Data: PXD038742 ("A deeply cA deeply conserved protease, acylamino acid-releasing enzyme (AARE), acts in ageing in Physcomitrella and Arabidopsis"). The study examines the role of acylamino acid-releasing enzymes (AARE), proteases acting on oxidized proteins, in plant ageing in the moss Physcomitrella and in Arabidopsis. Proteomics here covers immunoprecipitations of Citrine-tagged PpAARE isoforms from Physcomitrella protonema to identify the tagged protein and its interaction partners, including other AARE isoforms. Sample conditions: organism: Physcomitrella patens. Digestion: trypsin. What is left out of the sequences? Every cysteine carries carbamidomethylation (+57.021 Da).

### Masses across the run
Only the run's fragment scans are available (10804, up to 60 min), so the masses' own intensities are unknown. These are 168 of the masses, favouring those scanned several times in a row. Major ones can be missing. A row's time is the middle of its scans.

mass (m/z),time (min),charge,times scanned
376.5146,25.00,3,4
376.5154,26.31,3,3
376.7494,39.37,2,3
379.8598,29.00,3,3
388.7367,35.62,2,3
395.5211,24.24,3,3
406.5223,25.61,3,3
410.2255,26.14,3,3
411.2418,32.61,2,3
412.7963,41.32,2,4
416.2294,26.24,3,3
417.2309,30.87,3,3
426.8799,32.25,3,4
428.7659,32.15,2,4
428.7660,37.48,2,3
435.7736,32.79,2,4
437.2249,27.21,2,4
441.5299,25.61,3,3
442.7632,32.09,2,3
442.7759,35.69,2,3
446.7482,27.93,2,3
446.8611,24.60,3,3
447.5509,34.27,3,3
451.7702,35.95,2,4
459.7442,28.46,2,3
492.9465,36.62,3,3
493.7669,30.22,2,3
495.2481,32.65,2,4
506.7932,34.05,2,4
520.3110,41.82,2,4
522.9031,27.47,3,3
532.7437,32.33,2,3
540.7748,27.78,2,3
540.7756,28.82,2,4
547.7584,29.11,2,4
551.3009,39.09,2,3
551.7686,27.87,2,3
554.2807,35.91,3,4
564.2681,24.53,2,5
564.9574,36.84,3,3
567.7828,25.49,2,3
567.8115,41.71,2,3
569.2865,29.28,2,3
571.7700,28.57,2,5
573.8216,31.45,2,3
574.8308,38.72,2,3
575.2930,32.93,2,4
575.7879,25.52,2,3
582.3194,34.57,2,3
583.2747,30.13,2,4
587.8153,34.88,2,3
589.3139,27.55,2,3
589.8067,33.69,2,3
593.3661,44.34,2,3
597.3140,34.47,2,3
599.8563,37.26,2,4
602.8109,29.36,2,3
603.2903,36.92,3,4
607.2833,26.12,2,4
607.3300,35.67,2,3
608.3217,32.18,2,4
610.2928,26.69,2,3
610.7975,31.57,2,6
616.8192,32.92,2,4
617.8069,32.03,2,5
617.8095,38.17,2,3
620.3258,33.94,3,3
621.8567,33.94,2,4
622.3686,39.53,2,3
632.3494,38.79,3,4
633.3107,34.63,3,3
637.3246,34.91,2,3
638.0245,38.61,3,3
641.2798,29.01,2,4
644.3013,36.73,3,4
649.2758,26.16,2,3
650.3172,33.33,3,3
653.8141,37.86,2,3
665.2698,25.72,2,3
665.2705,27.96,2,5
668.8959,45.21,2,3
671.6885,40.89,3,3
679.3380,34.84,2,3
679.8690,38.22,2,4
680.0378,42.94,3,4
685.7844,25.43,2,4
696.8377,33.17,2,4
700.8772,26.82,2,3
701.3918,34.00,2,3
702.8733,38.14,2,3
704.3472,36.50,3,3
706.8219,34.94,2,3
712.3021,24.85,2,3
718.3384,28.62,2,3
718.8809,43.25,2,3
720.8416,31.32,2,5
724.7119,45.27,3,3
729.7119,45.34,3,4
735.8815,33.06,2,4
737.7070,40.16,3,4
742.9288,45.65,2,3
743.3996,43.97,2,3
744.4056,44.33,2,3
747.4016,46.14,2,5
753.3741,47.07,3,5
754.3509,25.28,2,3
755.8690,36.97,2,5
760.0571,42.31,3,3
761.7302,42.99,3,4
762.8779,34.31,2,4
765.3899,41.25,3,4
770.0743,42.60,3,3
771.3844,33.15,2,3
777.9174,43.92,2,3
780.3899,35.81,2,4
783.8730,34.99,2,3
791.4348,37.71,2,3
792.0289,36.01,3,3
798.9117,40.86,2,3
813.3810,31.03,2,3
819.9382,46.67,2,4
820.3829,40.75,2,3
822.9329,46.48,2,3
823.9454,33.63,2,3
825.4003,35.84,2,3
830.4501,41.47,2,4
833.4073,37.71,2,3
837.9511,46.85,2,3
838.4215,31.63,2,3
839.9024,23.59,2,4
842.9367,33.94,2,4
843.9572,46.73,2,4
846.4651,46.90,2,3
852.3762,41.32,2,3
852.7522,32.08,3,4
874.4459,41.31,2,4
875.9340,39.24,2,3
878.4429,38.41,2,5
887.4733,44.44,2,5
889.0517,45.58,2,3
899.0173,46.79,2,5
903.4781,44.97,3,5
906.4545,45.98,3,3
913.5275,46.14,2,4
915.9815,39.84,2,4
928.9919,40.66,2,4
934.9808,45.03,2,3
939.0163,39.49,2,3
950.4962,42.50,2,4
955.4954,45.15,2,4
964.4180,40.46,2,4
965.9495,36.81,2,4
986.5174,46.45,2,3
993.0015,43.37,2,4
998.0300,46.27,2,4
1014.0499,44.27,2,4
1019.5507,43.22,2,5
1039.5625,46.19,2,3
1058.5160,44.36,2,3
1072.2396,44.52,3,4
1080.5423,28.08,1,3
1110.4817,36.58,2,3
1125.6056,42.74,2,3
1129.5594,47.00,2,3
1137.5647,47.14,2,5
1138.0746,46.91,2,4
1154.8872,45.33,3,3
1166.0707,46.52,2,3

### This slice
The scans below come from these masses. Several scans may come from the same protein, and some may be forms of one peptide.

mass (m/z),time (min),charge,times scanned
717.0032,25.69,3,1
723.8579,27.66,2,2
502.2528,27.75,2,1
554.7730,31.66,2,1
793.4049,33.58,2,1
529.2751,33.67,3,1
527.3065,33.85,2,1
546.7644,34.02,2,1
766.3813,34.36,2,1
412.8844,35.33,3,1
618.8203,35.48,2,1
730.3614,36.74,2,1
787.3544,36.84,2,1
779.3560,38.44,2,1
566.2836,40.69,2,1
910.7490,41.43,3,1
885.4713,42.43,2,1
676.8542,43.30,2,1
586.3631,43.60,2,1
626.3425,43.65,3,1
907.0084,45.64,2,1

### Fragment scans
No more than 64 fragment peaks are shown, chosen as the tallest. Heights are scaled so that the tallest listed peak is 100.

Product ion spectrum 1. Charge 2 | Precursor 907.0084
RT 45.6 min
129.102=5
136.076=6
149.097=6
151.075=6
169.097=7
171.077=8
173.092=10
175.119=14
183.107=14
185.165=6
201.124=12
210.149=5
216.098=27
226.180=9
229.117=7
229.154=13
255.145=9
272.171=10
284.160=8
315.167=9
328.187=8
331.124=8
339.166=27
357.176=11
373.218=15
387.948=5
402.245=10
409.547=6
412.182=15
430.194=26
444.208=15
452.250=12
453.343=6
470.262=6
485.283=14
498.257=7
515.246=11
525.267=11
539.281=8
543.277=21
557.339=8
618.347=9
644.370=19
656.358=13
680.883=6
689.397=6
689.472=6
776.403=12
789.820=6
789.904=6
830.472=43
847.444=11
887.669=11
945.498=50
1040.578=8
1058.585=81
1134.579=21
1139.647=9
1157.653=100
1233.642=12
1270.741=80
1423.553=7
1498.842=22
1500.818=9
Match: SGAVDIIVIDSVSALTPR
Match probability: 0.99
Protein: RecA (PprecA2, A4PHN3, Physcomitrium patens)
Explained peaks:
129.102=5 ?
136.076=6 ?
149.097=6 ?
151.075=6 ?
169.097=7 ?
171.077=8 ?
173.092=10 ?
175.119=14 y1
183.107=14 ?
185.165=6 ?
201.124=12 int(DI-CO)
210.149=5 ?
216.098=27 b3
226.180=9 ?
229.117=7 int(DI)
229.154=13 ?
255.145=9 y2-NH3
272.171=10 y2
284.160=8 ?
315.167=9 b4
328.187=8 int(VDI)
331.124=8 ?
339.166=27 ?
357.176=11 ?
373.218=15 y3
387.948=5 ?
402.245=10 ?
409.547=6 ?
412.182=15 b5-H2O
430.194=26 b5
444.208=15 ?
452.250=12 ?
453.343=6 ?
470.262=6 ?
485.283=14 ?
498.257=7 ?
515.246=11 ?
525.267=11 b6-H2O
539.281=8 ?
543.277=21 b6
557.339=8 y5
618.347=9 ?
644.370=19 y6
656.358=13 b7
680.883=6 ?
689.397=6 ?
689.472=6 ?
776.403=12 ?
789.820=6 ?
789.904=6 ?
830.472=43 y8
847.444=11 ?
887.669=11 ?
945.498=50 y9
1040.578=8 y10-H2O
1058.585=81 y10
1134.579=21 ?
1139.647=9 y11-H2O
1157.653=100 y11
1233.642=12 ?
1270.741=80 y12
1423.553=7 ?
1498.842=22 y14
1500.818=9 ?

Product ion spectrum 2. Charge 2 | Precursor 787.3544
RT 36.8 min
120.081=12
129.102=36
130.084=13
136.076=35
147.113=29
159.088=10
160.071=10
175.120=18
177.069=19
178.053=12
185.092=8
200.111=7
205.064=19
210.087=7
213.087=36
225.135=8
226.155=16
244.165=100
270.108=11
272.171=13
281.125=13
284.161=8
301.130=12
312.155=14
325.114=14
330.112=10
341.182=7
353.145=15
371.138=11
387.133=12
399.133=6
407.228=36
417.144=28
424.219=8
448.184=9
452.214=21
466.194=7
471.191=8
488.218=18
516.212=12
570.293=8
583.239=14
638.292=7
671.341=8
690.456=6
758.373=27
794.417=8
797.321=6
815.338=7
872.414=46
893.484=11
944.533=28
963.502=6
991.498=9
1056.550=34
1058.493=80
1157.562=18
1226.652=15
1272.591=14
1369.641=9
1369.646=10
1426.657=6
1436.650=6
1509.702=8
Match: M(+15.99)GPDVWNSTYYPK
Match probability: 0.99
Protein: Large ribosomal subunit protein uL13c (LOC112272952, A0A2K1ITU6, Physcomitrium patens)
Explained peaks:
120.081=12 ?
129.102=36 y1-H2O
130.084=13 y1-NH3
136.076=35 Imm-Y
147.113=29 y1
159.088=10 ?
160.071=10 ?
175.120=18 ?
177.069=19 a2
178.053=12 ?
185.092=8 int(PD-CO)
200.111=7 ?
205.064=19 b2
210.087=7 ?
213.087=36 int(PD)
225.135=8 ?
226.155=16 y2-H2O
244.165=100 y2
270.108=11 int(GPD)
272.171=13 ?
281.125=13 ?
284.161=8 ?
301.130=12 int(WN)
312.155=14 int(PDV)
325.114=14 ?
330.112=10 ?
341.182=7 ?
353.145=15 b4-CH4SO
371.138=11 ?
387.133=12 ?
399.133=6 b4-H2O
407.228=36 y3
417.144=28 b4
424.219=8 ?
448.184=9 ?
452.214=21 b5-CH4SO
466.194=7 int(NSTY)
471.191=8 ?
488.218=18 a5
516.212=12 b5
570.293=8 y4
583.239=14 ?
638.292=7 b6-CH4SO
671.341=8 y5
690.456=6 ?
758.373=27 y6
794.417=8 ?
797.321=6 ?
815.338=7 ?
872.414=46 y7
893.484=11 ?
944.533=28 ?
963.502=6 ?
991.498=9 ?
1056.550=34 ?
1058.493=80 y8
1157.562=18 y9
1226.652=15 ?
1272.591=14 y10
1369.641=9 y11
1369.646=10 ?
1426.657=6 y12
1436.650=6 ?
1509.702=8 ?

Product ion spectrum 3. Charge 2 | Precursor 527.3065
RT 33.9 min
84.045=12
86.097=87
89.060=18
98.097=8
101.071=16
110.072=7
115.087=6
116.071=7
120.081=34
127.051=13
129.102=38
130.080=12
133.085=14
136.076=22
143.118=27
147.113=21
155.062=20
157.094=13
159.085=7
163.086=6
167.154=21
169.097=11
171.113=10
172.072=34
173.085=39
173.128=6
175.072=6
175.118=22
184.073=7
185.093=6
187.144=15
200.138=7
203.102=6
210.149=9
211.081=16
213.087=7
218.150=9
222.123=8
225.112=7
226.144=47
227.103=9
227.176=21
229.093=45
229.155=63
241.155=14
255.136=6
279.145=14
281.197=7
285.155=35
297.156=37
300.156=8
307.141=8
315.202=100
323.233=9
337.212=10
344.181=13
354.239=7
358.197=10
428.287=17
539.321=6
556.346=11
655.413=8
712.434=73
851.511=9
Match: GNGIGVQLPAK
Match probability: 0.99
Protein: 1-deoxy-D-xylulose-5-phosphate synthase (LOC112273705, A9RQM1, Physcomitrium patens)
Explained peaks:
84.045=12 Imm-Q-NH3
86.097=87 Imm-L/I
89.060=18 ?
98.097=8 ?
101.071=16 Imm-Q
110.072=7 ?
115.087=6 ?
116.071=7 ?
120.081=34 ?
127.051=13 ?
129.102=38 y1-H2O
130.080=12 ?
133.085=14 ?
136.076=22 ?
143.118=27 ?
147.113=21 y1
155.062=20 ?
157.094=13 ?
159.085=7 ?
163.086=6 ?
167.154=21 ?
169.097=11 ?
171.113=10 ?
172.072=34 b2
173.085=39 ?
173.128=6 ?
175.072=6 ?
175.118=22 ?
184.073=7 ?
185.093=6 ?
187.144=15 ?
200.138=7 y2-H2O
203.102=6 ?
210.149=9 ?
211.081=16 b3-H2O
213.087=7 ?
218.150=9 y2
222.123=8 ?
225.112=7 ?
226.144=47 ?
227.103=9 ?
227.176=21 ?
229.093=45 b3
229.155=63 ?
241.155=14 ?
255.136=6 ?
279.145=14 ?
281.197=7 ?
285.155=35 int(NGI)
297.156=37 ?
300.156=8 ?
307.141=8 ?
315.202=100 y3
323.233=9 ?
337.212=10 ?
344.181=13 ?
354.239=7 ?
358.197=10 ?
428.287=17 y4
539.321=6 y5-NH3
556.346=11 y5
655.413=8 y6
712.434=73 y7
851.511=9 ?

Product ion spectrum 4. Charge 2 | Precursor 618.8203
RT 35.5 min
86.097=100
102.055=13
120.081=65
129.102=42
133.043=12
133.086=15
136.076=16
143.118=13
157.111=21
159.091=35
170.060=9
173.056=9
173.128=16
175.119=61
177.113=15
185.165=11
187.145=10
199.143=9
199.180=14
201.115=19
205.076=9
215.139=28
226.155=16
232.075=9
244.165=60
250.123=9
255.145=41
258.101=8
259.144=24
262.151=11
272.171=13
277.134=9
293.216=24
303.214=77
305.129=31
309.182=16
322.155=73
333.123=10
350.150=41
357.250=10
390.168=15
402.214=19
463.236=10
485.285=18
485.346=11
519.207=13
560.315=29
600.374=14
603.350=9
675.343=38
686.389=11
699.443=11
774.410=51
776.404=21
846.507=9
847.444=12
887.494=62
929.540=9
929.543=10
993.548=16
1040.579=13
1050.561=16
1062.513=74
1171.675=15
Match: WYIVDAADKR
Match probability: 0.99
Protein: Large ribosomal subunit protein uL13c (LOC112272952, A0A2K1ITU6, Physcomitrium patens)
Explained peaks:
86.097=100 Imm-L/I
102.055=13 ?
120.081=65 ?
129.102=42 ?
133.043=12 ?
133.086=15 ?
136.076=16 Imm-Y
143.118=13 ?
157.111=21 ?
159.091=35 Imm-W
170.060=9 ?
173.056=9 ?
173.128=16 ?
175.119=61 y1
177.113=15 ?
185.165=11 ?
187.145=10 ?
199.143=9 ?
199.180=14 ?
201.115=19 ?
205.076=9 ?
215.139=28 ?
226.155=16 ?
232.075=9 ?
244.165=60 ?
250.123=9 ?
255.145=41 ?
258.101=8 ?
259.144=24 ?
262.151=11 ?
272.171=13 ?
277.134=9 ?
293.216=24 ?
303.214=77 y2
305.129=31 ?
309.182=16 ?
322.155=73 a2
333.123=10 ?
350.150=41 b2
357.250=10 ?
390.168=15 ?
402.214=19 ?
463.236=10 b3
485.285=18 ?
485.346=11 ?
519.207=13 ?
560.315=29 y5
600.374=14 ?
603.350=9 ?
675.343=38 y6
686.389=11 ?
699.443=11 ?
774.410=51 y7
776.404=21 ?
846.507=9 ?
847.444=12 ?
887.494=62 y8
929.540=9 ?
929.543=10 ?
993.548=16 ?
1040.579=13 ?
1050.561=16 y9
1062.513=74 ?
1171.675=15 ?

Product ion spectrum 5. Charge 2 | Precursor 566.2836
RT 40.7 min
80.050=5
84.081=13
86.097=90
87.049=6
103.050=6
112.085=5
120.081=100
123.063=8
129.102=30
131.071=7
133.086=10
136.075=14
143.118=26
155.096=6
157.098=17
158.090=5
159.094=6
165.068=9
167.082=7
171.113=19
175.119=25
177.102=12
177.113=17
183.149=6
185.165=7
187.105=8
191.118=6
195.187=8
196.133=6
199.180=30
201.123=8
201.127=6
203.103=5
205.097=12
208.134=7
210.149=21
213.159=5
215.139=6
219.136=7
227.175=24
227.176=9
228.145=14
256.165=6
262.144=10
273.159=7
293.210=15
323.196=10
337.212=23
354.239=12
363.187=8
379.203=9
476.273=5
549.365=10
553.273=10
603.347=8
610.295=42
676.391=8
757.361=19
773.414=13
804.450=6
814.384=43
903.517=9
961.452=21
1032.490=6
Match: VAFGFGGFSSR
Match probability: 0.99
Protein: DNA-directed RNA polymerase III subunit RPC4 (LOC112278797, A0A2K1L1P2, Physcomitrium patens)
Explained peaks:
80.050=5 ?
84.081=13 ?
86.097=90 ?
87.049=6 ?
103.050=6 ?
112.085=5 ?
120.081=100 Imm-F
123.063=8 ?
129.102=30 ?
131.071=7 ?
133.086=10 ?
136.075=14 ?
143.118=26 a2
155.096=6 ?
157.098=17 ?
158.090=5 y1-NH3
159.094=6 ?
165.068=9 ?
167.082=7 ?
171.113=19 b2
175.119=25 y1
177.102=12 ?
177.113=17 ?
183.149=6 ?
185.165=7 ?
187.105=8 ?
191.118=6 ?
195.187=8 ?
196.133=6 ?
199.180=30 ?
201.123=8 ?
201.127=6 ?
203.103=5 ?
205.097=12 ?
208.134=7 ?
210.149=21 ?
213.159=5 ?
215.139=6 ?
219.136=7 ?
227.175=24 ?
227.176=9 ?
228.145=14 ?
256.165=6 ?
262.144=10 ?
273.159=7 ?
293.210=15 ?
323.196=10 ?
337.212=23 ?
354.239=12 ?
363.187=8 ?
379.203=9 ?
476.273=5 ?
549.365=10 ?
553.273=10 y5
603.347=8 ?
610.295=42 y6
676.391=8 ?
757.361=19 y7
773.414=13 ?
804.450=6 ?
814.384=43 y8
903.517=9 ?
961.452=21 y9
1032.490=6 y10

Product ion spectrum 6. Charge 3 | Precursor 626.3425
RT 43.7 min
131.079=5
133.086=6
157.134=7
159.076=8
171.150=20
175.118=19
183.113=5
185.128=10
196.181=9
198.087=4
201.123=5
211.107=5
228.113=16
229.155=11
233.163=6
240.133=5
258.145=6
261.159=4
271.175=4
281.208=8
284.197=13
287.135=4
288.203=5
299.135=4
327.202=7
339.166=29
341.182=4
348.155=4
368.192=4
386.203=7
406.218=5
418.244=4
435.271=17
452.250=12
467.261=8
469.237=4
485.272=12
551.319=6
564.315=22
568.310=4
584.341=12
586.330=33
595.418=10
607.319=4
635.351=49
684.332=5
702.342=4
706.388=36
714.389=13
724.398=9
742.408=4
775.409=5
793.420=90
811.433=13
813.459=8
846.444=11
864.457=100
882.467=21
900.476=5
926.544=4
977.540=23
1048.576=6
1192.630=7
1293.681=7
Match: VVQSAVTGSAIASAAEFLR
Match probability: 0.99
Protein: Uncharacterized protein (A0A7I4A875, Physcomitrium patens)
Explained peaks:
131.079=5 ?
133.086=6 ?
157.134=7 int(AI-CO)
159.076=8 int(SA)
171.150=20 a2
175.118=19 y1
183.113=5 int(VT-H2O)
185.128=10 int(AI)
196.181=9 ?
198.087=4 ?
201.123=5 int(VT)
211.107=5 ?
228.113=16 ?
229.155=11 ?
233.163=6 int(FL-CO)
240.133=5 int(SAV-H2O)
258.145=6 int(SAV)
261.159=4 int(FL)
271.175=4 y2-NH3
281.208=8 ?
284.197=13 ?
287.135=4 int(QSA)
288.203=5 y2
299.135=4 ?
327.202=7 b3
339.166=29 ?
341.182=4 ?
348.155=4 int(AEF)
368.192=4 ?
386.203=7 int(VQSA)
406.218=5 ?
418.244=4 y3-NH3
435.271=17 y3
452.250=12 ?
467.261=8 b5-H2O
469.237=4 ?
485.272=12 b5
551.319=6 ?
564.315=22 y4
568.310=4 y11²⁺
584.341=12 b6
586.330=33 ?
595.418=10 ?
607.319=4 ?
635.351=49 y5
684.332=5 ?
702.342=4 ?
706.388=36 y6
714.389=13 ?
724.398=9 b8-H2O
742.408=4 b8
775.409=5 y7-H2O
793.420=90 y7
811.433=13 b9-H2O
813.459=8 ?
846.444=11 y8-H2O
864.457=100 y8
882.467=21 b10-H2O
900.476=5 b10
926.544=4 ?
977.540=23 y9
1048.576=6 y10
1192.630=7 y12
1293.681=7 y13

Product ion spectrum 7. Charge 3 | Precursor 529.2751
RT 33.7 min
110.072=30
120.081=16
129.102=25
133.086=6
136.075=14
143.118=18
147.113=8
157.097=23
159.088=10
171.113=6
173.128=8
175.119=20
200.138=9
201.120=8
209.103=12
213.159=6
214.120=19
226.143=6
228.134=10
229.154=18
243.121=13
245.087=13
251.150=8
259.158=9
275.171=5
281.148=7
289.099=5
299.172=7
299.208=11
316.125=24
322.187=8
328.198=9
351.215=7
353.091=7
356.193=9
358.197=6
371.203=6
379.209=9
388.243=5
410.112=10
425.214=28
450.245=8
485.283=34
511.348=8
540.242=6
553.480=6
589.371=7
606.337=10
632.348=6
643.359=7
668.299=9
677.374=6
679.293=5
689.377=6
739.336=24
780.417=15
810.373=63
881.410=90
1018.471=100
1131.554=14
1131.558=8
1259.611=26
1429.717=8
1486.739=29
Match: VGGIGALHAAAQDSYR
Match probability: 0.99
Protein: Uncharacterized protein (A0A7I4A875, Physcomitrium patens)
Explained peaks:
110.072=30 Imm-H
120.081=16 ?
129.102=25 a2
133.086=6 ?
136.075=14 Imm-Y
143.118=18 int(GI-CO)
147.113=8 ?
157.097=23 b2
159.088=10 ?
171.113=6 int(GI)
173.128=8 ?
175.119=20 y1
200.138=9 ?
201.120=8 ?
209.103=12 int(HA)
213.159=6 ?
214.120=19 b3
226.143=6 ?
228.134=10 int(GGI)
229.154=18 ?
243.121=13 ?
245.087=13 ?
251.150=8 int(LH)
259.158=9 ?
275.171=5 ?
281.148=7 ?
289.099=5 ?
299.172=7 int(GIGA)
299.208=11 ?
316.125=24 ?
322.187=8 int(ALH)
328.198=9 ?
351.215=7 ?
353.091=7 ?
356.193=9 ?
358.197=6 ?
371.203=6 ?
379.209=9 int(GALH)
388.243=5 ?
410.112=10 ?
425.214=28 y3
450.245=8 ?
485.283=34 ?
511.348=8 ?
540.242=6 y4
553.480=6 ?
589.371=7 ?
606.337=10 ?
632.348=6 ?
643.359=7 ?
668.299=9 y5
677.374=6 ?
679.293=5 ?
689.377=6 ?
739.336=24 y6
780.417=15 ?
810.373=63 y7
881.410=90 y8
1018.471=100 y9
1131.554=14 y10
1131.558=8 ?
1259.611=26 y12
1429.717=8 y14
1486.739=29 y15

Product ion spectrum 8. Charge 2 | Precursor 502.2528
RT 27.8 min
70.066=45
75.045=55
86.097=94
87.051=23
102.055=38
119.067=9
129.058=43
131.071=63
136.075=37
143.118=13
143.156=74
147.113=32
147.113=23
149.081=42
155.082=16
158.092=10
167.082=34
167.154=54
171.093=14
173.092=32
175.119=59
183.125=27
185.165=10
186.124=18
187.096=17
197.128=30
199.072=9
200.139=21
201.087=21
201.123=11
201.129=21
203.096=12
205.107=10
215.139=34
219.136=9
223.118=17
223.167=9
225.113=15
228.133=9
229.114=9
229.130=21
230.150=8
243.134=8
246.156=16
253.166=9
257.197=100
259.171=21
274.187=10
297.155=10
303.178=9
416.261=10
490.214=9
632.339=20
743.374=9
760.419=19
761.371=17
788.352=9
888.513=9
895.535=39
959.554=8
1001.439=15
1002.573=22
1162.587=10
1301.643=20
Match: EIESEIQR
Match probability: 0.75
Protein: E3 UFM1-protein ligase 1 homolog (LOC112286061, A0A2K1K861, Physcomitrium patens), if the peptide is right
Explained peaks:
70.066=45 ?
75.045=55 ?
86.097=94 Imm-L/I
87.051=23 ?
102.055=38 a1
119.067=9 ?
129.058=43 ?
131.071=63 ?
136.075=37 ?
143.118=13 ?
143.156=74 ?
147.113=32 ?
147.113=23 ?
149.081=42 ?
155.082=16 ?
158.092=10 y1-NH3
167.082=34 ?
167.154=54 ?
171.093=14 ?
173.092=32 ?
175.119=59 y1
183.125=27 ?
185.165=10 ?
186.124=18 ?
187.096=17 ?
197.128=30 ?
199.072=9 ?
200.139=21 ?
201.087=21 ?
201.123=11 ?
201.129=21 ?
203.096=12 ?
205.107=10 ?
215.139=34 a2
219.136=9 ?
223.118=17 ?
223.167=9 ?
225.113=15 ?
228.133=9 ?
229.114=9 ?
229.130=21 ?
230.150=8 ?
243.134=8 b2
246.156=16 ?
253.166=9 ?
257.197=100 ?
259.171=21 ?
274.187=10 ?
297.155=10 ?
303.178=9 y2
416.261=10 y3
490.214=9 ?
632.339=20 y5
743.374=9 y6-H2O
760.419=19 ?
761.371=17 ?
788.352=9 ?
888.513=9 ?
895.535=39 ?
959.554=8 ?
1001.439=15 ?
1002.573=22 ?
1162.587=10 ?
1301.643=20 ?

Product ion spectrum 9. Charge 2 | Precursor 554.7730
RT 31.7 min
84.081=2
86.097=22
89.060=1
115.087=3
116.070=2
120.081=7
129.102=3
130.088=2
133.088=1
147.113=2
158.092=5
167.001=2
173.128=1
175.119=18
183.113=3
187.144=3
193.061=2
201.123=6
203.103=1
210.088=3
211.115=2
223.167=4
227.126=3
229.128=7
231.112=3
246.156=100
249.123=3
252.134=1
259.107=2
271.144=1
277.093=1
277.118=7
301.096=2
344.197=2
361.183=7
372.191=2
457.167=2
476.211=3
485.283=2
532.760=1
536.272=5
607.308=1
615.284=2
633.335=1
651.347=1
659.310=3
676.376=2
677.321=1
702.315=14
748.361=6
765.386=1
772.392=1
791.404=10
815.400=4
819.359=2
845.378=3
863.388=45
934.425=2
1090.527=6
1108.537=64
Match: not identified

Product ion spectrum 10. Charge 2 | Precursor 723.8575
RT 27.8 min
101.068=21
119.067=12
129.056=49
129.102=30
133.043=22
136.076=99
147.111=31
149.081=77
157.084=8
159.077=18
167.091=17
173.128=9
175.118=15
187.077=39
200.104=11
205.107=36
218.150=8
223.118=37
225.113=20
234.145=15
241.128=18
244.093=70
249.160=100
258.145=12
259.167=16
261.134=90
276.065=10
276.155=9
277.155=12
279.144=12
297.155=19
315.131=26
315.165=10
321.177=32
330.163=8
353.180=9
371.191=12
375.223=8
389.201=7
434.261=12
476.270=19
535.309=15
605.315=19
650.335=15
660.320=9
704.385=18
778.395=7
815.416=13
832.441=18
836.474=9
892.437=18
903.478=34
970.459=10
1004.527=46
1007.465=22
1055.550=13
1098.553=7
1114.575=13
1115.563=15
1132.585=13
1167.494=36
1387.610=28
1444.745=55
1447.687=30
Match: ADGAVFDLPEDVAK
Match probability: 0.35
Protein: RNA helicase (LOC112275960, A0A2K1KZV6, Physcomitrium patens), if the peptide is right
Explained peaks:
101.068=21 ?
119.067=12 ?
129.056=49 ?
129.102=30 y1-H2O
133.043=22 ?
136.076=99 ?
147.111=31 y1
149.081=77 ?
157.084=8 ?
159.077=18 a2
167.091=17 ?
173.128=9 ?
175.118=15 ?
187.077=39 ?
200.104=11 ?
205.107=36 ?
218.150=8 y2
223.118=37 ?
225.113=20 ?
234.145=15 ?
241.128=18 ?
244.093=70 b3
249.160=100 ?
258.145=12 ?
259.167=16 ?
261.134=90 ?
276.065=10 ?
276.155=9 ?
277.155=12 ?
279.144=12 ?
297.155=19 ?
315.131=26 b4
315.165=10 ?
321.177=32 ?
330.163=8 ?
353.180=9 ?
371.191=12 ?
375.223=8 ?
389.201=7 ?
434.261=12 ?
476.270=19 ?
535.309=15 ?
605.315=19 ?
650.335=15 ?
660.320=9 ?
704.385=18 ?
778.395=7 ?
815.416=13 ?
832.441=18 ?
836.474=9 ?
892.437=18 ?
903.478=34 ?
970.459=10 ?
1004.527=46 ?
1007.465=22 ?
1055.550=13 ?
1098.553=7 ?
1114.575=13 y10-H2O
1115.563=15 y10-NH3
1132.585=13 y10
1167.494=36 ?
1387.610=28 ?
1444.745=55 ?
1447.687=30 ?

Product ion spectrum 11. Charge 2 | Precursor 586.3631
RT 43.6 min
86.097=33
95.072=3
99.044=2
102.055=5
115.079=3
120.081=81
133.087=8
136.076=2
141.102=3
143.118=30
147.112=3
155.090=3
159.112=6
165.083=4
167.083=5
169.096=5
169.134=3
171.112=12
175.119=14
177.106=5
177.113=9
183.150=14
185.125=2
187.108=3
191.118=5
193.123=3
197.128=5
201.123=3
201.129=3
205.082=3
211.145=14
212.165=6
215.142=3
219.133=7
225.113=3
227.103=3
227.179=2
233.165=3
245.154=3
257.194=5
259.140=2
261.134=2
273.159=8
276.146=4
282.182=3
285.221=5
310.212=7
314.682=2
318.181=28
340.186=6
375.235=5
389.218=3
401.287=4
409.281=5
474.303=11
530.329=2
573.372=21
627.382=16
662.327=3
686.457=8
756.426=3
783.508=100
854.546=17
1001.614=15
Match: GIFAPLVVVTR
Match probability: 0.99
Protein: Proton gradient regulation 5 (LOC112285341, A0A2K1K7P0, Physcomitrium patens)
Explained peaks:
86.097=33 Imm-L/I
95.072=3 ?
99.044=2 ?
102.055=5 ?
115.079=3 ?
120.081=81 Imm-F
133.087=8 ?
136.076=2 ?
141.102=3 int(AP-CO)
143.118=30 a2
147.112=3 ?
155.090=3 ?
159.112=6 ?
165.083=4 ?
167.083=5 ?
169.096=5 int(AP)
169.134=3 ?
171.112=12 b2
175.119=14 y1
177.106=5 ?
177.113=9 ?
183.150=14 int(PL-CO)
185.125=2 ?
187.108=3 ?
191.118=5 ?
193.123=3 ?
197.128=5 ?
201.123=3 int(VT)
201.129=3 ?
205.082=3 ?
211.145=14 int(PL)
212.165=6 ?
215.142=3 ?
219.133=7 ?
225.113=3 ?
227.103=3 ?
227.179=2 ?
233.165=3 ?
245.154=3 ?
257.194=5 ?
259.140=2 y2-NH3
261.134=2 ?
273.159=8 ?
276.146=4 ?
282.182=3 int(APL)
285.221=5 ?
310.212=7 int(PLV)
314.682=2 ?
318.181=28 b3
340.186=6 ?
375.235=5 y3
389.218=3 b4
401.287=4 ?
409.281=5 int(PLVV)
474.303=11 y4
530.329=2 ?
573.372=21 y5
627.382=16 ?
662.327=3 ?
686.457=8 y6
756.426=3 ?
783.508=100 y7
854.546=17 y8
1001.614=15 y9

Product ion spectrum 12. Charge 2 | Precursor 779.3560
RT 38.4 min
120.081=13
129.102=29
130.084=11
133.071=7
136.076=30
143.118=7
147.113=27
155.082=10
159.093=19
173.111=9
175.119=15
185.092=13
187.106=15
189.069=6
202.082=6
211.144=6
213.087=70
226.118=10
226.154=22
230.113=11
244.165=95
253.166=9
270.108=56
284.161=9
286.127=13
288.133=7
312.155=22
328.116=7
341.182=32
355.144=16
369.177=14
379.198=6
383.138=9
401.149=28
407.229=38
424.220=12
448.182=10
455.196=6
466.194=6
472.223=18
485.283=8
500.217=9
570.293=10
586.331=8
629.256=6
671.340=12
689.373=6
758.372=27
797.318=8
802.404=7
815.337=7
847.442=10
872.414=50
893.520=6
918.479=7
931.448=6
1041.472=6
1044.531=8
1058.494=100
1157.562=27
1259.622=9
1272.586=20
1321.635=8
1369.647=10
Compared with scan 2, the neutral mass is about 16.00 Da lighter. The peaks in common include scan 2's y4, y5, y6, y7, y8, y9, y10 and y11. Shifted by that mass: that scan's b2 to 189.069, b4 to 401.149, b5 to 500.217.
Match: MGPDVWNSTYYPK
Match probability: 0.99
Protein: Large ribosomal subunit protein uL13c (LOC112272952, A0A2K1ITU6, Physcomitrium patens)
Explained peaks:
120.081=13 ?
129.102=29 y1-H2O
130.084=11 y1-NH3
133.071=7 ?
136.076=30 Imm-Y
143.118=7 ?
147.113=27 y1
155.082=10 int(GP)
159.093=19 Imm-W
173.111=9 ?
175.119=15 ?
185.092=13 int(PD-CO)
187.106=15 ?
189.069=6 b2
202.082=6 int(NS)
211.144=6 ?
213.087=70 int(PD)
226.118=10 ?
226.154=22 y2-H2O
230.113=11 ?
244.165=95 y2
253.166=9 ?
270.108=56 int(GPD)
284.161=9 ?
286.127=13 ?
288.133=7 ?
312.155=22 int(PDV)
328.116=7 ?
341.182=32 ?
355.144=16 ?
369.177=14 int(GPDV)
379.198=6 ?
383.138=9 b4-H2O
401.149=28 b4
407.229=38 y3
424.220=12 ?
448.182=10 ?
455.196=6 ?
466.194=6 int(NSTY)
472.223=18 a5
485.283=8 ?
500.217=9 b5
570.293=10 y4
586.331=8 ?
629.256=6 ?
671.340=12 y5
689.373=6 ?
758.372=27 y6
797.318=8 ?
802.404=7 ?
815.337=7 ?
847.442=10 ?
872.414=50 y7
893.520=6 ?
918.479=7 ?
931.448=6 ?
1041.472=6 y8-NH3
1044.531=8 ?
1058.494=100 y8
1157.562=27 y9
1259.622=9 ?
1272.586=20 y10
1321.635=8 ?
1369.647=10 y11

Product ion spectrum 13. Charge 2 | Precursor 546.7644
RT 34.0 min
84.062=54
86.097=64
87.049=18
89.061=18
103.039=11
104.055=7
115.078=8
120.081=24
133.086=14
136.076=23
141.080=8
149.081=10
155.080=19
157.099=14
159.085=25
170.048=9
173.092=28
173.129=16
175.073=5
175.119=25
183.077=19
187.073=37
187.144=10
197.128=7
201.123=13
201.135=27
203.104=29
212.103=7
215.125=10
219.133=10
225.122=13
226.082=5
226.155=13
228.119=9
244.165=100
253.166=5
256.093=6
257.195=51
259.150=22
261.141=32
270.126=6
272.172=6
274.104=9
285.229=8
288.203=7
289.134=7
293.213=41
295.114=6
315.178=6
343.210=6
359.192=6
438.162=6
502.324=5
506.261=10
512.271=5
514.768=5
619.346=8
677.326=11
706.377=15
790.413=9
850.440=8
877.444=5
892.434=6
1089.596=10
Match: EAGESLFDPK
Match probability: 0.99
Protein: 2-phosphoglycerate kinase (LOC112278690, A0A2K1L0K8, Physcomitrium patens)
Explained peaks:
84.062=54 ?
86.097=64 Imm-L/I
87.049=18 ?
89.061=18 ?
103.039=11 ?
104.055=7 ?
115.078=8 ?
120.081=24 Imm-F
133.086=14 ?
136.076=23 ?
141.080=8 ?
149.081=10 ?
155.080=19 ?
157.099=14 ?
159.085=25 ?
170.048=9 ?
173.092=28 a2
173.129=16 ?
175.073=5 ?
175.119=25 ?
183.077=19 b2-H2O
187.073=37 ?
187.144=10 ?
197.128=7 ?
201.123=13 ?
201.135=27 ?
203.104=29 ?
212.103=7 ?
215.125=10 ?
219.133=10 ?
225.122=13 ?
226.082=5 ?
226.155=13 y2-H2O
228.119=9 ?
244.165=100 y2
253.166=5 ?
256.093=6 int(GES-H2O)
257.195=51 ?
259.150=22 ?
261.141=32 ?
270.126=6 ?
272.172=6 ?
274.104=9 int(GES)
285.229=8 ?
288.203=7 ?
289.134=7 ?
293.213=41 ?
295.114=6 ?
315.178=6 ?
343.210=6 ?
359.192=6 y3
438.162=6 ?
502.324=5 ?
506.261=10 y4
512.271=5 ?
514.768=5 ?
619.346=8 y5
677.326=11 ?
706.377=15 y6
790.413=9 ?
850.440=8 ?
877.444=5 ?
892.434=6 y8
1089.596=10 ?

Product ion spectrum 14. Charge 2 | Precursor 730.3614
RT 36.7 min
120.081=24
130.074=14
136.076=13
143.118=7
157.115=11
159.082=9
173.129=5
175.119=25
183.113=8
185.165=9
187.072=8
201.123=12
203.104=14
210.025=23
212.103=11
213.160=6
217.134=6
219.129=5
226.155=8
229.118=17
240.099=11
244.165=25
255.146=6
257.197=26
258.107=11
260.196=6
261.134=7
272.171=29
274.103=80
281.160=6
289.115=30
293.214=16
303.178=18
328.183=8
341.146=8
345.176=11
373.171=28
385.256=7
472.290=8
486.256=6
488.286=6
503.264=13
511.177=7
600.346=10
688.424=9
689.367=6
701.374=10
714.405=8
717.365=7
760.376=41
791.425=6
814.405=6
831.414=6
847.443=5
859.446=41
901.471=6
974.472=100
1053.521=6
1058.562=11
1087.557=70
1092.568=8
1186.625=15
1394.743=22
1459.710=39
Match: SGEVIDVCQSLPR
Match probability: 0.99
Protein: RNA helicase (LOC112275960, A0A2K1KZV6, Physcomitrium patens)
Explained peaks:
120.081=24 ?
130.074=14 ?
136.076=13 ?
143.118=7 ?
157.115=11 ?
159.082=9 ?
173.129=5 int(SL-CO)
175.119=25 y1
183.113=8 int(SL-H2O)
185.165=9 int(VI-CO)
187.072=8 int(GE)
201.123=12 int(SL)
203.104=14 ?
210.025=23 ?
212.103=11 ?
213.160=6 int(VI)
217.134=6 ?
219.129=5 ?
226.155=8 ?
229.118=17 int(EV)
240.099=11 ?
244.165=25 ?
255.146=6 y2-NH3
257.197=26 ?
258.107=11 ?
260.196=6 ?
261.134=7 ?
272.171=29 y2
274.103=80 b3
281.160=6 ?
289.115=30 ?
293.214=16 ?
303.178=18 ?
328.183=8 ?
341.146=8 ?
345.176=11 a4
373.171=28 b4
385.256=7 y3
472.290=8 y4
486.256=6 b5
488.286=6 ?
503.264=13 ?
511.177=7 ?
600.346=10 y5
688.424=9 ?
689.367=6 ?
701.374=10 ?
714.405=8 ?
717.365=7 ?
760.376=41 y6
791.425=6 ?
814.405=6 ?
831.414=6 ?
847.443=5 ?
859.446=41 y7
901.471=6 ?
974.472=100 y8
1053.521=6 ?
1058.562=11 ?
1087.557=70 y9
1092.568=8 ?
1186.625=15 y10
1394.743=22 ?
1459.710=39 ?

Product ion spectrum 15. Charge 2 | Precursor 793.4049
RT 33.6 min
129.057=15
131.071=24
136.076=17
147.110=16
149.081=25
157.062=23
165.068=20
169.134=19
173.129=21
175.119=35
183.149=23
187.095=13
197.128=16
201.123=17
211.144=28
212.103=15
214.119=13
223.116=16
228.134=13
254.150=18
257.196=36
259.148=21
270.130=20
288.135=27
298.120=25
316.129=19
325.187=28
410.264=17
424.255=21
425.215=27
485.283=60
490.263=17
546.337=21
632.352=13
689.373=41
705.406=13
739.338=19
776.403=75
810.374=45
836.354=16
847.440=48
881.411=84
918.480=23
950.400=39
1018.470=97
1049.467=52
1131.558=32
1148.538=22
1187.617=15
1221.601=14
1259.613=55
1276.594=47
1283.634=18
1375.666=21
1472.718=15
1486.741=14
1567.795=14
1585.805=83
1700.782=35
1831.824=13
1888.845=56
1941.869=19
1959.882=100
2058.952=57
Same neutral mass as scan 7, in a different charge state and at about the same time. The peaks in common include that scan's y3, y6, y7, y8, y9, y10, y12 and y15.
Match: VGGIGALHAAAQDSYR
Match probability: 0.99
Protein: Uncharacterized protein (A0A7I4A875, Physcomitrium patens)
Explained peaks:
129.057=15 ?
131.071=24 ?
136.076=17 Imm-Y
147.110=16 ?
149.081=25 ?
157.062=23 ?
165.068=20 ?
169.134=19 ?
173.129=21 ?
175.119=35 y1
183.149=23 ?
187.095=13 ?
197.128=16 ?
201.123=17 ?
211.144=28 ?
212.103=15 ?
214.119=13 b3
223.116=16 ?
228.134=13 int(GGI)
254.150=18 ?
257.196=36 ?
259.148=21 ?
270.130=20 ?
288.135=27 ?
298.120=25 ?
316.129=19 ?
325.187=28 ?
410.264=17 ?
424.255=21 ?
425.215=27 y3
485.283=60 ?
490.263=17 ?
546.337=21 ?
632.352=13 ?
689.373=41 ?
705.406=13 b8
739.338=19 y6
776.403=75 ?
810.374=45 y7
836.354=16 ?
847.440=48 ?
881.411=84 y8
918.480=23 ?
950.400=39 ?
1018.470=97 y9
1049.467=52 ?
1131.558=32 y10
1148.538=22 ?
1187.617=15 ?
1221.601=14 ?
1259.613=55 y12
1276.594=47 ?
1283.634=18 ?
1375.666=21 ?
1472.718=15 ?
1486.741=14 y15
1567.795=14 ?
1585.805=83 precursor
1700.782=35 ?
1831.824=13 ?
1888.845=56 ?
1941.869=19 ?
1959.882=100 ?
2058.952=57 ?

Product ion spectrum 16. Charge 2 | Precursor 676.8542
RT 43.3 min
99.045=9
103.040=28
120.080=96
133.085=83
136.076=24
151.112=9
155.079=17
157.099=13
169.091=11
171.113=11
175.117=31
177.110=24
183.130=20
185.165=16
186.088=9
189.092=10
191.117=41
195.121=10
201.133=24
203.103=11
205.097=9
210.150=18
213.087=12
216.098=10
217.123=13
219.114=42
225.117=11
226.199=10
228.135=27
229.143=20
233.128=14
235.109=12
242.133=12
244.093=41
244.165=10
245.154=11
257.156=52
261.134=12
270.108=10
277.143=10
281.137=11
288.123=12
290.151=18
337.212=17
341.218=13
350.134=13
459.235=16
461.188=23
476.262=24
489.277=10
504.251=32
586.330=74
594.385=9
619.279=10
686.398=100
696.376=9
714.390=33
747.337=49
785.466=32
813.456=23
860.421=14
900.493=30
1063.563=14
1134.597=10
Match: AFAYDVPIPGFR
Match probability: 0.99
Protein: Alpha-1,4 glucan phosphorylase (LOC112283391, A9TAP8, Physcomitrium patens)
Explained peaks:
99.045=9 ?
103.040=28 ?
120.080=96 Imm-F
133.085=83 ?
136.076=24 Imm-Y
151.112=9 ?
155.079=17 ?
157.099=13 ?
169.091=11 ?
171.113=11 ?
175.117=31 y1
177.110=24 ?
183.130=20 ?
185.165=16 ?
186.088=9 ?
189.092=10 ?
191.117=41 a2
195.121=10 ?
201.133=24 ?
203.103=11 ?
205.097=9 ?
210.150=18 ?
213.087=12 ?
216.098=10 ?
217.123=13 ?
219.114=42 b2
225.117=11 ?
226.199=10 ?
228.135=27 ?
229.143=20 ?
233.128=14 ?
235.109=12 ?
242.133=12 ?
244.093=41 ?
244.165=10 ?
245.154=11 ?
257.156=52 ?
261.134=12 ?
270.108=10 ?
277.143=10 ?
281.137=11 ?
288.123=12 ?
290.151=18 b3
337.212=17 ?
341.218=13 ?
350.134=13 int(AYD)
459.235=16 y4-NH3
461.188=23 ?
476.262=24 y4
489.277=10 ?
504.251=32 ?
586.330=74 ?
594.385=9 ?
619.279=10 ?
686.398=100 y6
696.376=9 ?
714.390=33 ?
747.337=49 ?
785.466=32 y7
813.456=23 ?
860.421=14 ?
900.493=30 y8
1063.563=14 y9
1134.597=10 y10
Looks chimeric with: IGTPAVLEVDAVIGADGANSR (3+), giving b2 171.113, y5 504.251, y6 619.279, y8 747.337, y9 860.421

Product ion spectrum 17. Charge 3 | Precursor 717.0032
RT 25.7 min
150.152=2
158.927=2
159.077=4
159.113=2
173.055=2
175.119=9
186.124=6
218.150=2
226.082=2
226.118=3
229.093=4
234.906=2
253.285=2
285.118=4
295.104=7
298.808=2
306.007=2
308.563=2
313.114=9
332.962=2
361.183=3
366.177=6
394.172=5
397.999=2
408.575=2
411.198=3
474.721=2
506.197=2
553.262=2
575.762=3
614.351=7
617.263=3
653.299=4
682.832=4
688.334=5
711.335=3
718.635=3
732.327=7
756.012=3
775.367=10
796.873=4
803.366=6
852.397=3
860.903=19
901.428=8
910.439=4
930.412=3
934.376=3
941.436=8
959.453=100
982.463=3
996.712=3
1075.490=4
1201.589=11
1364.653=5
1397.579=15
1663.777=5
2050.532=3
Match: QGGSVGANNYGGKPSSGAQAGER
Match probability: 0.99
Protein: non-specific serine/threonine protein kinase (CPK1, A7X9K6, Physcomitrium patens)
Explained peaks:
150.152=2 ?
158.927=2 ?
159.077=4 ?
159.113=2 ?
173.055=2 ?
175.119=9 y1
186.124=6 int(GK)
218.150=2 ?
226.082=2 b3-NH3
226.118=3 ?
229.093=4 int(NN)
234.906=2 ?
253.285=2 ?
285.118=4 ?
295.104=7 ?
298.808=2 ?
306.007=2 ?
308.563=2 ?
313.114=9 b4-NH3
332.962=2 ?
361.183=3 y3
366.177=6 ?
394.172=5 ?
397.999=2 ?
408.575=2 ?
411.198=3 b5-H2O
474.721=2 ?
506.197=2 ?
553.262=2 ?
575.762=3 ?
614.351=7 ?
617.263=3 ?
653.299=4 b8-H2O
682.832=4 y14²⁺
688.334=5 y7
711.335=3 precursor-NH3³⁺
718.635=3 ?
732.327=7 ?
756.012=3 ?
775.367=10 y8
796.873=4 y16²⁺
803.366=6 ?
852.397=3 y18-NH3²⁺
860.903=19 y18²⁺
901.428=8 y19-H2O²⁺
910.439=4 y19²⁺
930.412=3 b10-H2O
934.376=3 ?
941.436=8 y10-H2O
959.453=100 y10
982.463=3 y21²⁺
996.712=3 ?
1075.490=4 ?
1201.589=11 y13
1364.653=5 y14
1397.579=15 ?
1663.777=5 y17
2050.532=3 ?

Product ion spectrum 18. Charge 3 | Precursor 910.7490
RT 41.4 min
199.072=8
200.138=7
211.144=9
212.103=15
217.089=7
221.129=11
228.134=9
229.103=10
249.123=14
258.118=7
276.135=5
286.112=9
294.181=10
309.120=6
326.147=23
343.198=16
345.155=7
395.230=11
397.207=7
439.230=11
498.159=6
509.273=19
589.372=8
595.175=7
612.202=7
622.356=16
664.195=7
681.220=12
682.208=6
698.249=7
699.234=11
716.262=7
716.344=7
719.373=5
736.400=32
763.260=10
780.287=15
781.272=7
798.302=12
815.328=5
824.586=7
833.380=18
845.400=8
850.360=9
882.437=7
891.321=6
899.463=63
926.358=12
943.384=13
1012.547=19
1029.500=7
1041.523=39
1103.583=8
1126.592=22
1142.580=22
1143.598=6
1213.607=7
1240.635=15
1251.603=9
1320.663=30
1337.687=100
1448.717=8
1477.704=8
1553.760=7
Match: unknown
A peptide near this m/z would explain some peaks: GIDRDFEPVLSM(+15.99)TPLN (2+), giving y3 343.198, b7 833.380, b9 1029.500, b10 1142.580, b13 1477.704

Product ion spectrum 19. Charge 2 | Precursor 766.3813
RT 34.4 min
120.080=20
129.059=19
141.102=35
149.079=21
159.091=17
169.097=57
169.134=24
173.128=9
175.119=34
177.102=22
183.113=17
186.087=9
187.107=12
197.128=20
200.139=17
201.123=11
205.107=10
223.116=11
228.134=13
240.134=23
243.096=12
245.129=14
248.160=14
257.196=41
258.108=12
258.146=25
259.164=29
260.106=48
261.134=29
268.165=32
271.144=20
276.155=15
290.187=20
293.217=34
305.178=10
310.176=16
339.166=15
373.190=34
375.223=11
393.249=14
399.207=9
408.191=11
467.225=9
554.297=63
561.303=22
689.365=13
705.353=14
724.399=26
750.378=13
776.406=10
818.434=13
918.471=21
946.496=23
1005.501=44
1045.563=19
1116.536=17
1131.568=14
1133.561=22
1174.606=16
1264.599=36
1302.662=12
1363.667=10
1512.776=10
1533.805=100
Match: APVMQSTQQWVEK
Match probability: 0.99
Protein: AAA+ ATPase domain-containing protein (LOC112279378, A9SMZ4, Physcomitrium patens)
Explained peaks:
120.080=20 ?
129.059=19 ?
141.102=35 a2
149.079=21 ?
159.091=17 Imm-W
169.097=57 b2
169.134=24 ?
173.128=9 ?
175.119=34 ?
177.102=22 ?
183.113=17 ?
186.087=9 ?
187.107=12 ?
197.128=20 ?
200.139=17 ?
201.123=11 ?
205.107=10 ?
223.116=11 ?
228.134=13 ?
240.134=23 ?
243.096=12 ?
245.129=14 ?
248.160=14 ?
257.196=41 ?
258.108=12 ?
258.146=25 y2-H2O
259.164=29 ?
260.106=48 ?
261.134=29 ?
268.165=32 b3
271.144=20 ?
276.155=15 y2
290.187=20 ?
293.217=34 ?
305.178=10 ?
310.176=16 ?
339.166=15 ?
373.190=34 ?
375.223=11 y3
393.249=14 ?
399.207=9 b4
408.191=11 ?
467.225=9 ?
554.297=63 ?
561.303=22 y4
689.365=13 y5
705.353=14 ?
724.399=26 ?
750.378=13 ?
776.406=10 ?
818.434=13 ?
918.471=21 y7
946.496=23 ?
1005.501=44 y8
1045.563=19 ?
1116.536=17 y9-NH3
1131.568=14 ?
1133.561=22 y9
1174.606=16 ?
1264.599=36 y10
1302.662=12 ?
1363.667=10 y11
1512.776=10 ?
1533.805=100 ?
Looks chimeric with: QVQEVQLNTSLDR (2+), giving y1 175.119, b2 228.134, y6 705.353, y7 818.434, y8 946.496, y9 1045.563, y10 1174.606, y11 1302.662

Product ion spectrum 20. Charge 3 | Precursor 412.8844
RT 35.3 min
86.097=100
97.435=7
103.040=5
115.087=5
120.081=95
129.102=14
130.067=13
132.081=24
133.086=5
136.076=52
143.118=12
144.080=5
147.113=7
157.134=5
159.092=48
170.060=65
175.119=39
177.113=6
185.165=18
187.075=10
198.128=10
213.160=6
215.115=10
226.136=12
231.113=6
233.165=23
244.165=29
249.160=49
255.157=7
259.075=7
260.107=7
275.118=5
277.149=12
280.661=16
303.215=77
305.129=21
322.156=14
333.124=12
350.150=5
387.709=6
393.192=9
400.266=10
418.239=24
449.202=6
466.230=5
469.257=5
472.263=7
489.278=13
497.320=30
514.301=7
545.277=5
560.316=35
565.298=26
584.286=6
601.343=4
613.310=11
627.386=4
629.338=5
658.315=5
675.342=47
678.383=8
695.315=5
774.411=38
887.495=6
The same neutral mass as scan 4, in a different charge state and at about the same time. The peaks in common include that scan's b2, y1, y2, y5, y6, y7 and y8.
Match: WYIVDAADKR
Match probability: 0.99
Protein: Large ribosomal subunit protein uL13c (LOC112272952, A0A2K1ITU6, Physcomitrium patens)
Explained peaks:
86.097=100 Imm-L/I
97.435=7 ?
103.040=5 ?
115.087=5 ?
120.081=95 ?
129.102=14 ?
130.067=13 ?
132.081=24 ?
133.086=5 ?
136.076=52 Imm-Y
143.118=12 ?
144.080=5 ?
147.113=7 ?
157.134=5 ?
159.092=48 Imm-W
170.060=65 ?
175.119=39 y1
177.113=6 ?
185.165=18 int(IV-CO)
187.075=10 ?
198.128=10 ?
213.160=6 int(IV)
215.115=10 ?
226.136=12 ?
231.113=6 ?
233.165=23 ?
244.165=29 ?
249.160=49 ?
255.157=7 ?
259.075=7 ?
260.107=7 ?
275.118=5 ?
277.149=12 ?
280.661=16 y5²⁺
303.215=77 y2
305.129=21 ?
322.156=14 a2
333.124=12 ?
350.150=5 b2
387.709=6 y7²⁺
393.192=9 ?
400.266=10 ?
418.239=24 y3
449.202=6 ?
466.230=5 ?
469.257=5 ?
472.263=7 ?
489.278=13 y4
497.320=30 ?
514.301=7 ?
545.277=5 ?
560.316=35 y5
565.298=26 ?
584.286=6 ?
601.343=4 ?
613.310=11 ?
627.386=4 ?
629.338=5 ?
658.315=5 y6-NH3
675.342=47 y6
678.383=8 ?
695.315=5 ?
774.411=38 y7
887.495=6 y8

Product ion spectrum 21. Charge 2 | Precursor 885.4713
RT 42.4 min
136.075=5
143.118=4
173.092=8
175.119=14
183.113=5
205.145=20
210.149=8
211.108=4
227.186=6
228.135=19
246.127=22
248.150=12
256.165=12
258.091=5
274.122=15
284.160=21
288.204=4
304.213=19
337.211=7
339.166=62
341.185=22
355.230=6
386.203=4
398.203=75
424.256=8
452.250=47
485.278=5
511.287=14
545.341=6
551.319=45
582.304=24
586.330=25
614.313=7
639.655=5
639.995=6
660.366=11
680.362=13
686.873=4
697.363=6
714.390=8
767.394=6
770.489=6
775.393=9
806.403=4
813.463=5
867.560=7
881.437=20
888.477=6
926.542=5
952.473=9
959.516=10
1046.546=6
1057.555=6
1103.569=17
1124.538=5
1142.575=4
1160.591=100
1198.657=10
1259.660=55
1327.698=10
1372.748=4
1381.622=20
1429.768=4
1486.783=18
Match: (+42.01)-AGIGGLVGGSALDDELKR
Match probability: 0.99
Protein: RRM domain-containing protein (LOC112288598, A0A7I4AA15, Physcomitrium patens)
Explained peaks:
136.075=5 ?
143.118=4 ?
173.092=8 ?
175.119=14 y1
183.113=5 ?
205.145=20 ?
210.149=8 ?
211.108=4 ?
227.186=6 ?
228.135=19 int(GIG)
246.127=22 ?
248.150=12 ?
256.165=12 a3
258.091=5 ?
274.122=15 ?
284.160=21 b3
288.204=4 ?
304.213=19 ?
337.211=7 ?
339.166=62 ?
341.185=22 b4
355.230=6 ?
386.203=4 ?
398.203=75 b5
424.256=8 ?
452.250=47 ?
485.278=5 ?
511.287=14 b6
545.341=6 y4
551.319=45 ?
582.304=24 ?
586.330=25 ?
614.313=7 ?
639.655=5 ?
639.995=6 ?
660.366=11 y5
680.362=13 ?
686.873=4 y13²⁺
697.363=6 ?
714.390=8 ?
767.394=6 ?
770.489=6 ?
775.393=9 y6
806.403=4 ?
813.463=5 ?
867.560=7 ?
881.437=20 ?
888.477=6 y7
926.542=5 ?
952.473=9 ?
959.516=10 y8
1046.546=6 y9
1057.555=6 ?
1103.569=17 y10
1124.538=5 ?
1142.575=4 y11-H2O
1160.591=100 y11
1198.657=10 ?
1259.660=55 y12
1327.698=10 ?
1372.748=4 y13
1381.622=20 ?
1429.768=4 y14
1486.783=18 y15

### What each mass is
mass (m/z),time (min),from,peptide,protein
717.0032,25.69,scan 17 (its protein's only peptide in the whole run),QGGSVGANNYGGKPSSGAQAGER,CPK1 (rests on one peptide)
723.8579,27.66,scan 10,ADGAVFDLPEDVAK (only a guess),"RNA helicase (A0A2K1KZV6), if the peptide is right"
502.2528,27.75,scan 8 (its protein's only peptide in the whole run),EIESEIQR (uncertain),"E3 UFM1-protein ligase 1 homolog (A0A2K1K861), if the peptide is right (rests on one peptide)"
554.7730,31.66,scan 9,unknown,-
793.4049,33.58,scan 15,VGGIGALHAAAQDSYR,Uncharacterized protein (A0A7I4A875)
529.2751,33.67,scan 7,VGGIGALHAAAQDSYR,Uncharacterized protein (A0A7I4A875)
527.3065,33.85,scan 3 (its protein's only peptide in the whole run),GNGIGVQLPAK,1-deoxy-D-xylulose-5-phosphate synthase (A9RQM1) (rests on one peptide)
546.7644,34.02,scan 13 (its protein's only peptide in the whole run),EAGESLFDPK,2-phosphoglycerate kinase (A0A2K1L0K8) (rests on one peptide)
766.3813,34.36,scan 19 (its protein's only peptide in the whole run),APVMQSTQQWVEK,AAA+ ATPase domain-containing protein (A9SMZ4) (rests on one peptide)
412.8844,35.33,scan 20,WYIVDAADKR,Large ribosomal subunit protein uL13c (A0A2K1ITU6)
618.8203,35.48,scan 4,WYIVDAADKR,Large ribosomal subunit protein uL13c (A0A2K1ITU6)
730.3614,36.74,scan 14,SGEVIDVCQSLPR,RNA helicase (A0A2K1KZV6)
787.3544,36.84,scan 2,M(+15.99)GPDVWNSTYYPK,Large ribosomal subunit protein uL13c (A0A2K1ITU6)
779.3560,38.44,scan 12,MGPDVWNSTYYPK,Large ribosomal subunit protein uL13c (A0A2K1ITU6)
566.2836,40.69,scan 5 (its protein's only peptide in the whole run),VAFGFGGFSSR,DNA-directed RNA polymerase III subunit RPC4 (A0A2K1L1P2) (rests on one peptide)
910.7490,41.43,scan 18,unknown,-
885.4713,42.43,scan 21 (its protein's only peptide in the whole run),(+42.01)-AGIGGLVGGSALDDELKR,RRM domain-containing protein (A0A7I4AA15) (rests on one peptide)
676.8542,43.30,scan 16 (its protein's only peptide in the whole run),AFAYDVPIPGFR,"Alpha-1,4 glucan phosphorylase (A9TAP8) (rests on one peptide)"
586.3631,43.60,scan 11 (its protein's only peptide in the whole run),GIFAPLVVVTR,Proton gradient regulation 5 (A0A2K1K7P0) (rests on one peptide)
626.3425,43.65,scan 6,VVQSAVTGSAIASAAEFLR,Uncharacterized protein (A0A7I4A875)
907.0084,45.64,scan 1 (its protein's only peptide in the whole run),SGAVDIIVIDSVSALTPR,PprecA2 (rests on one peptide)

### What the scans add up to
- Scans 2, 4, 12 and 20: 2 peptides of Large ribosomal subunit protein uL13c (LOC112272952, A0A2K1ITU6, Physcomitrium patens). These scans cover residues 82-94 and 105-114 of its 241 residues.
- Scans 6, 7 and 15: 2 peptides of Uncharacterized protein (A0A7I4A875, Physcomitrium patens). These scans cover residues 134-149 and 224-242 of its 246 residues.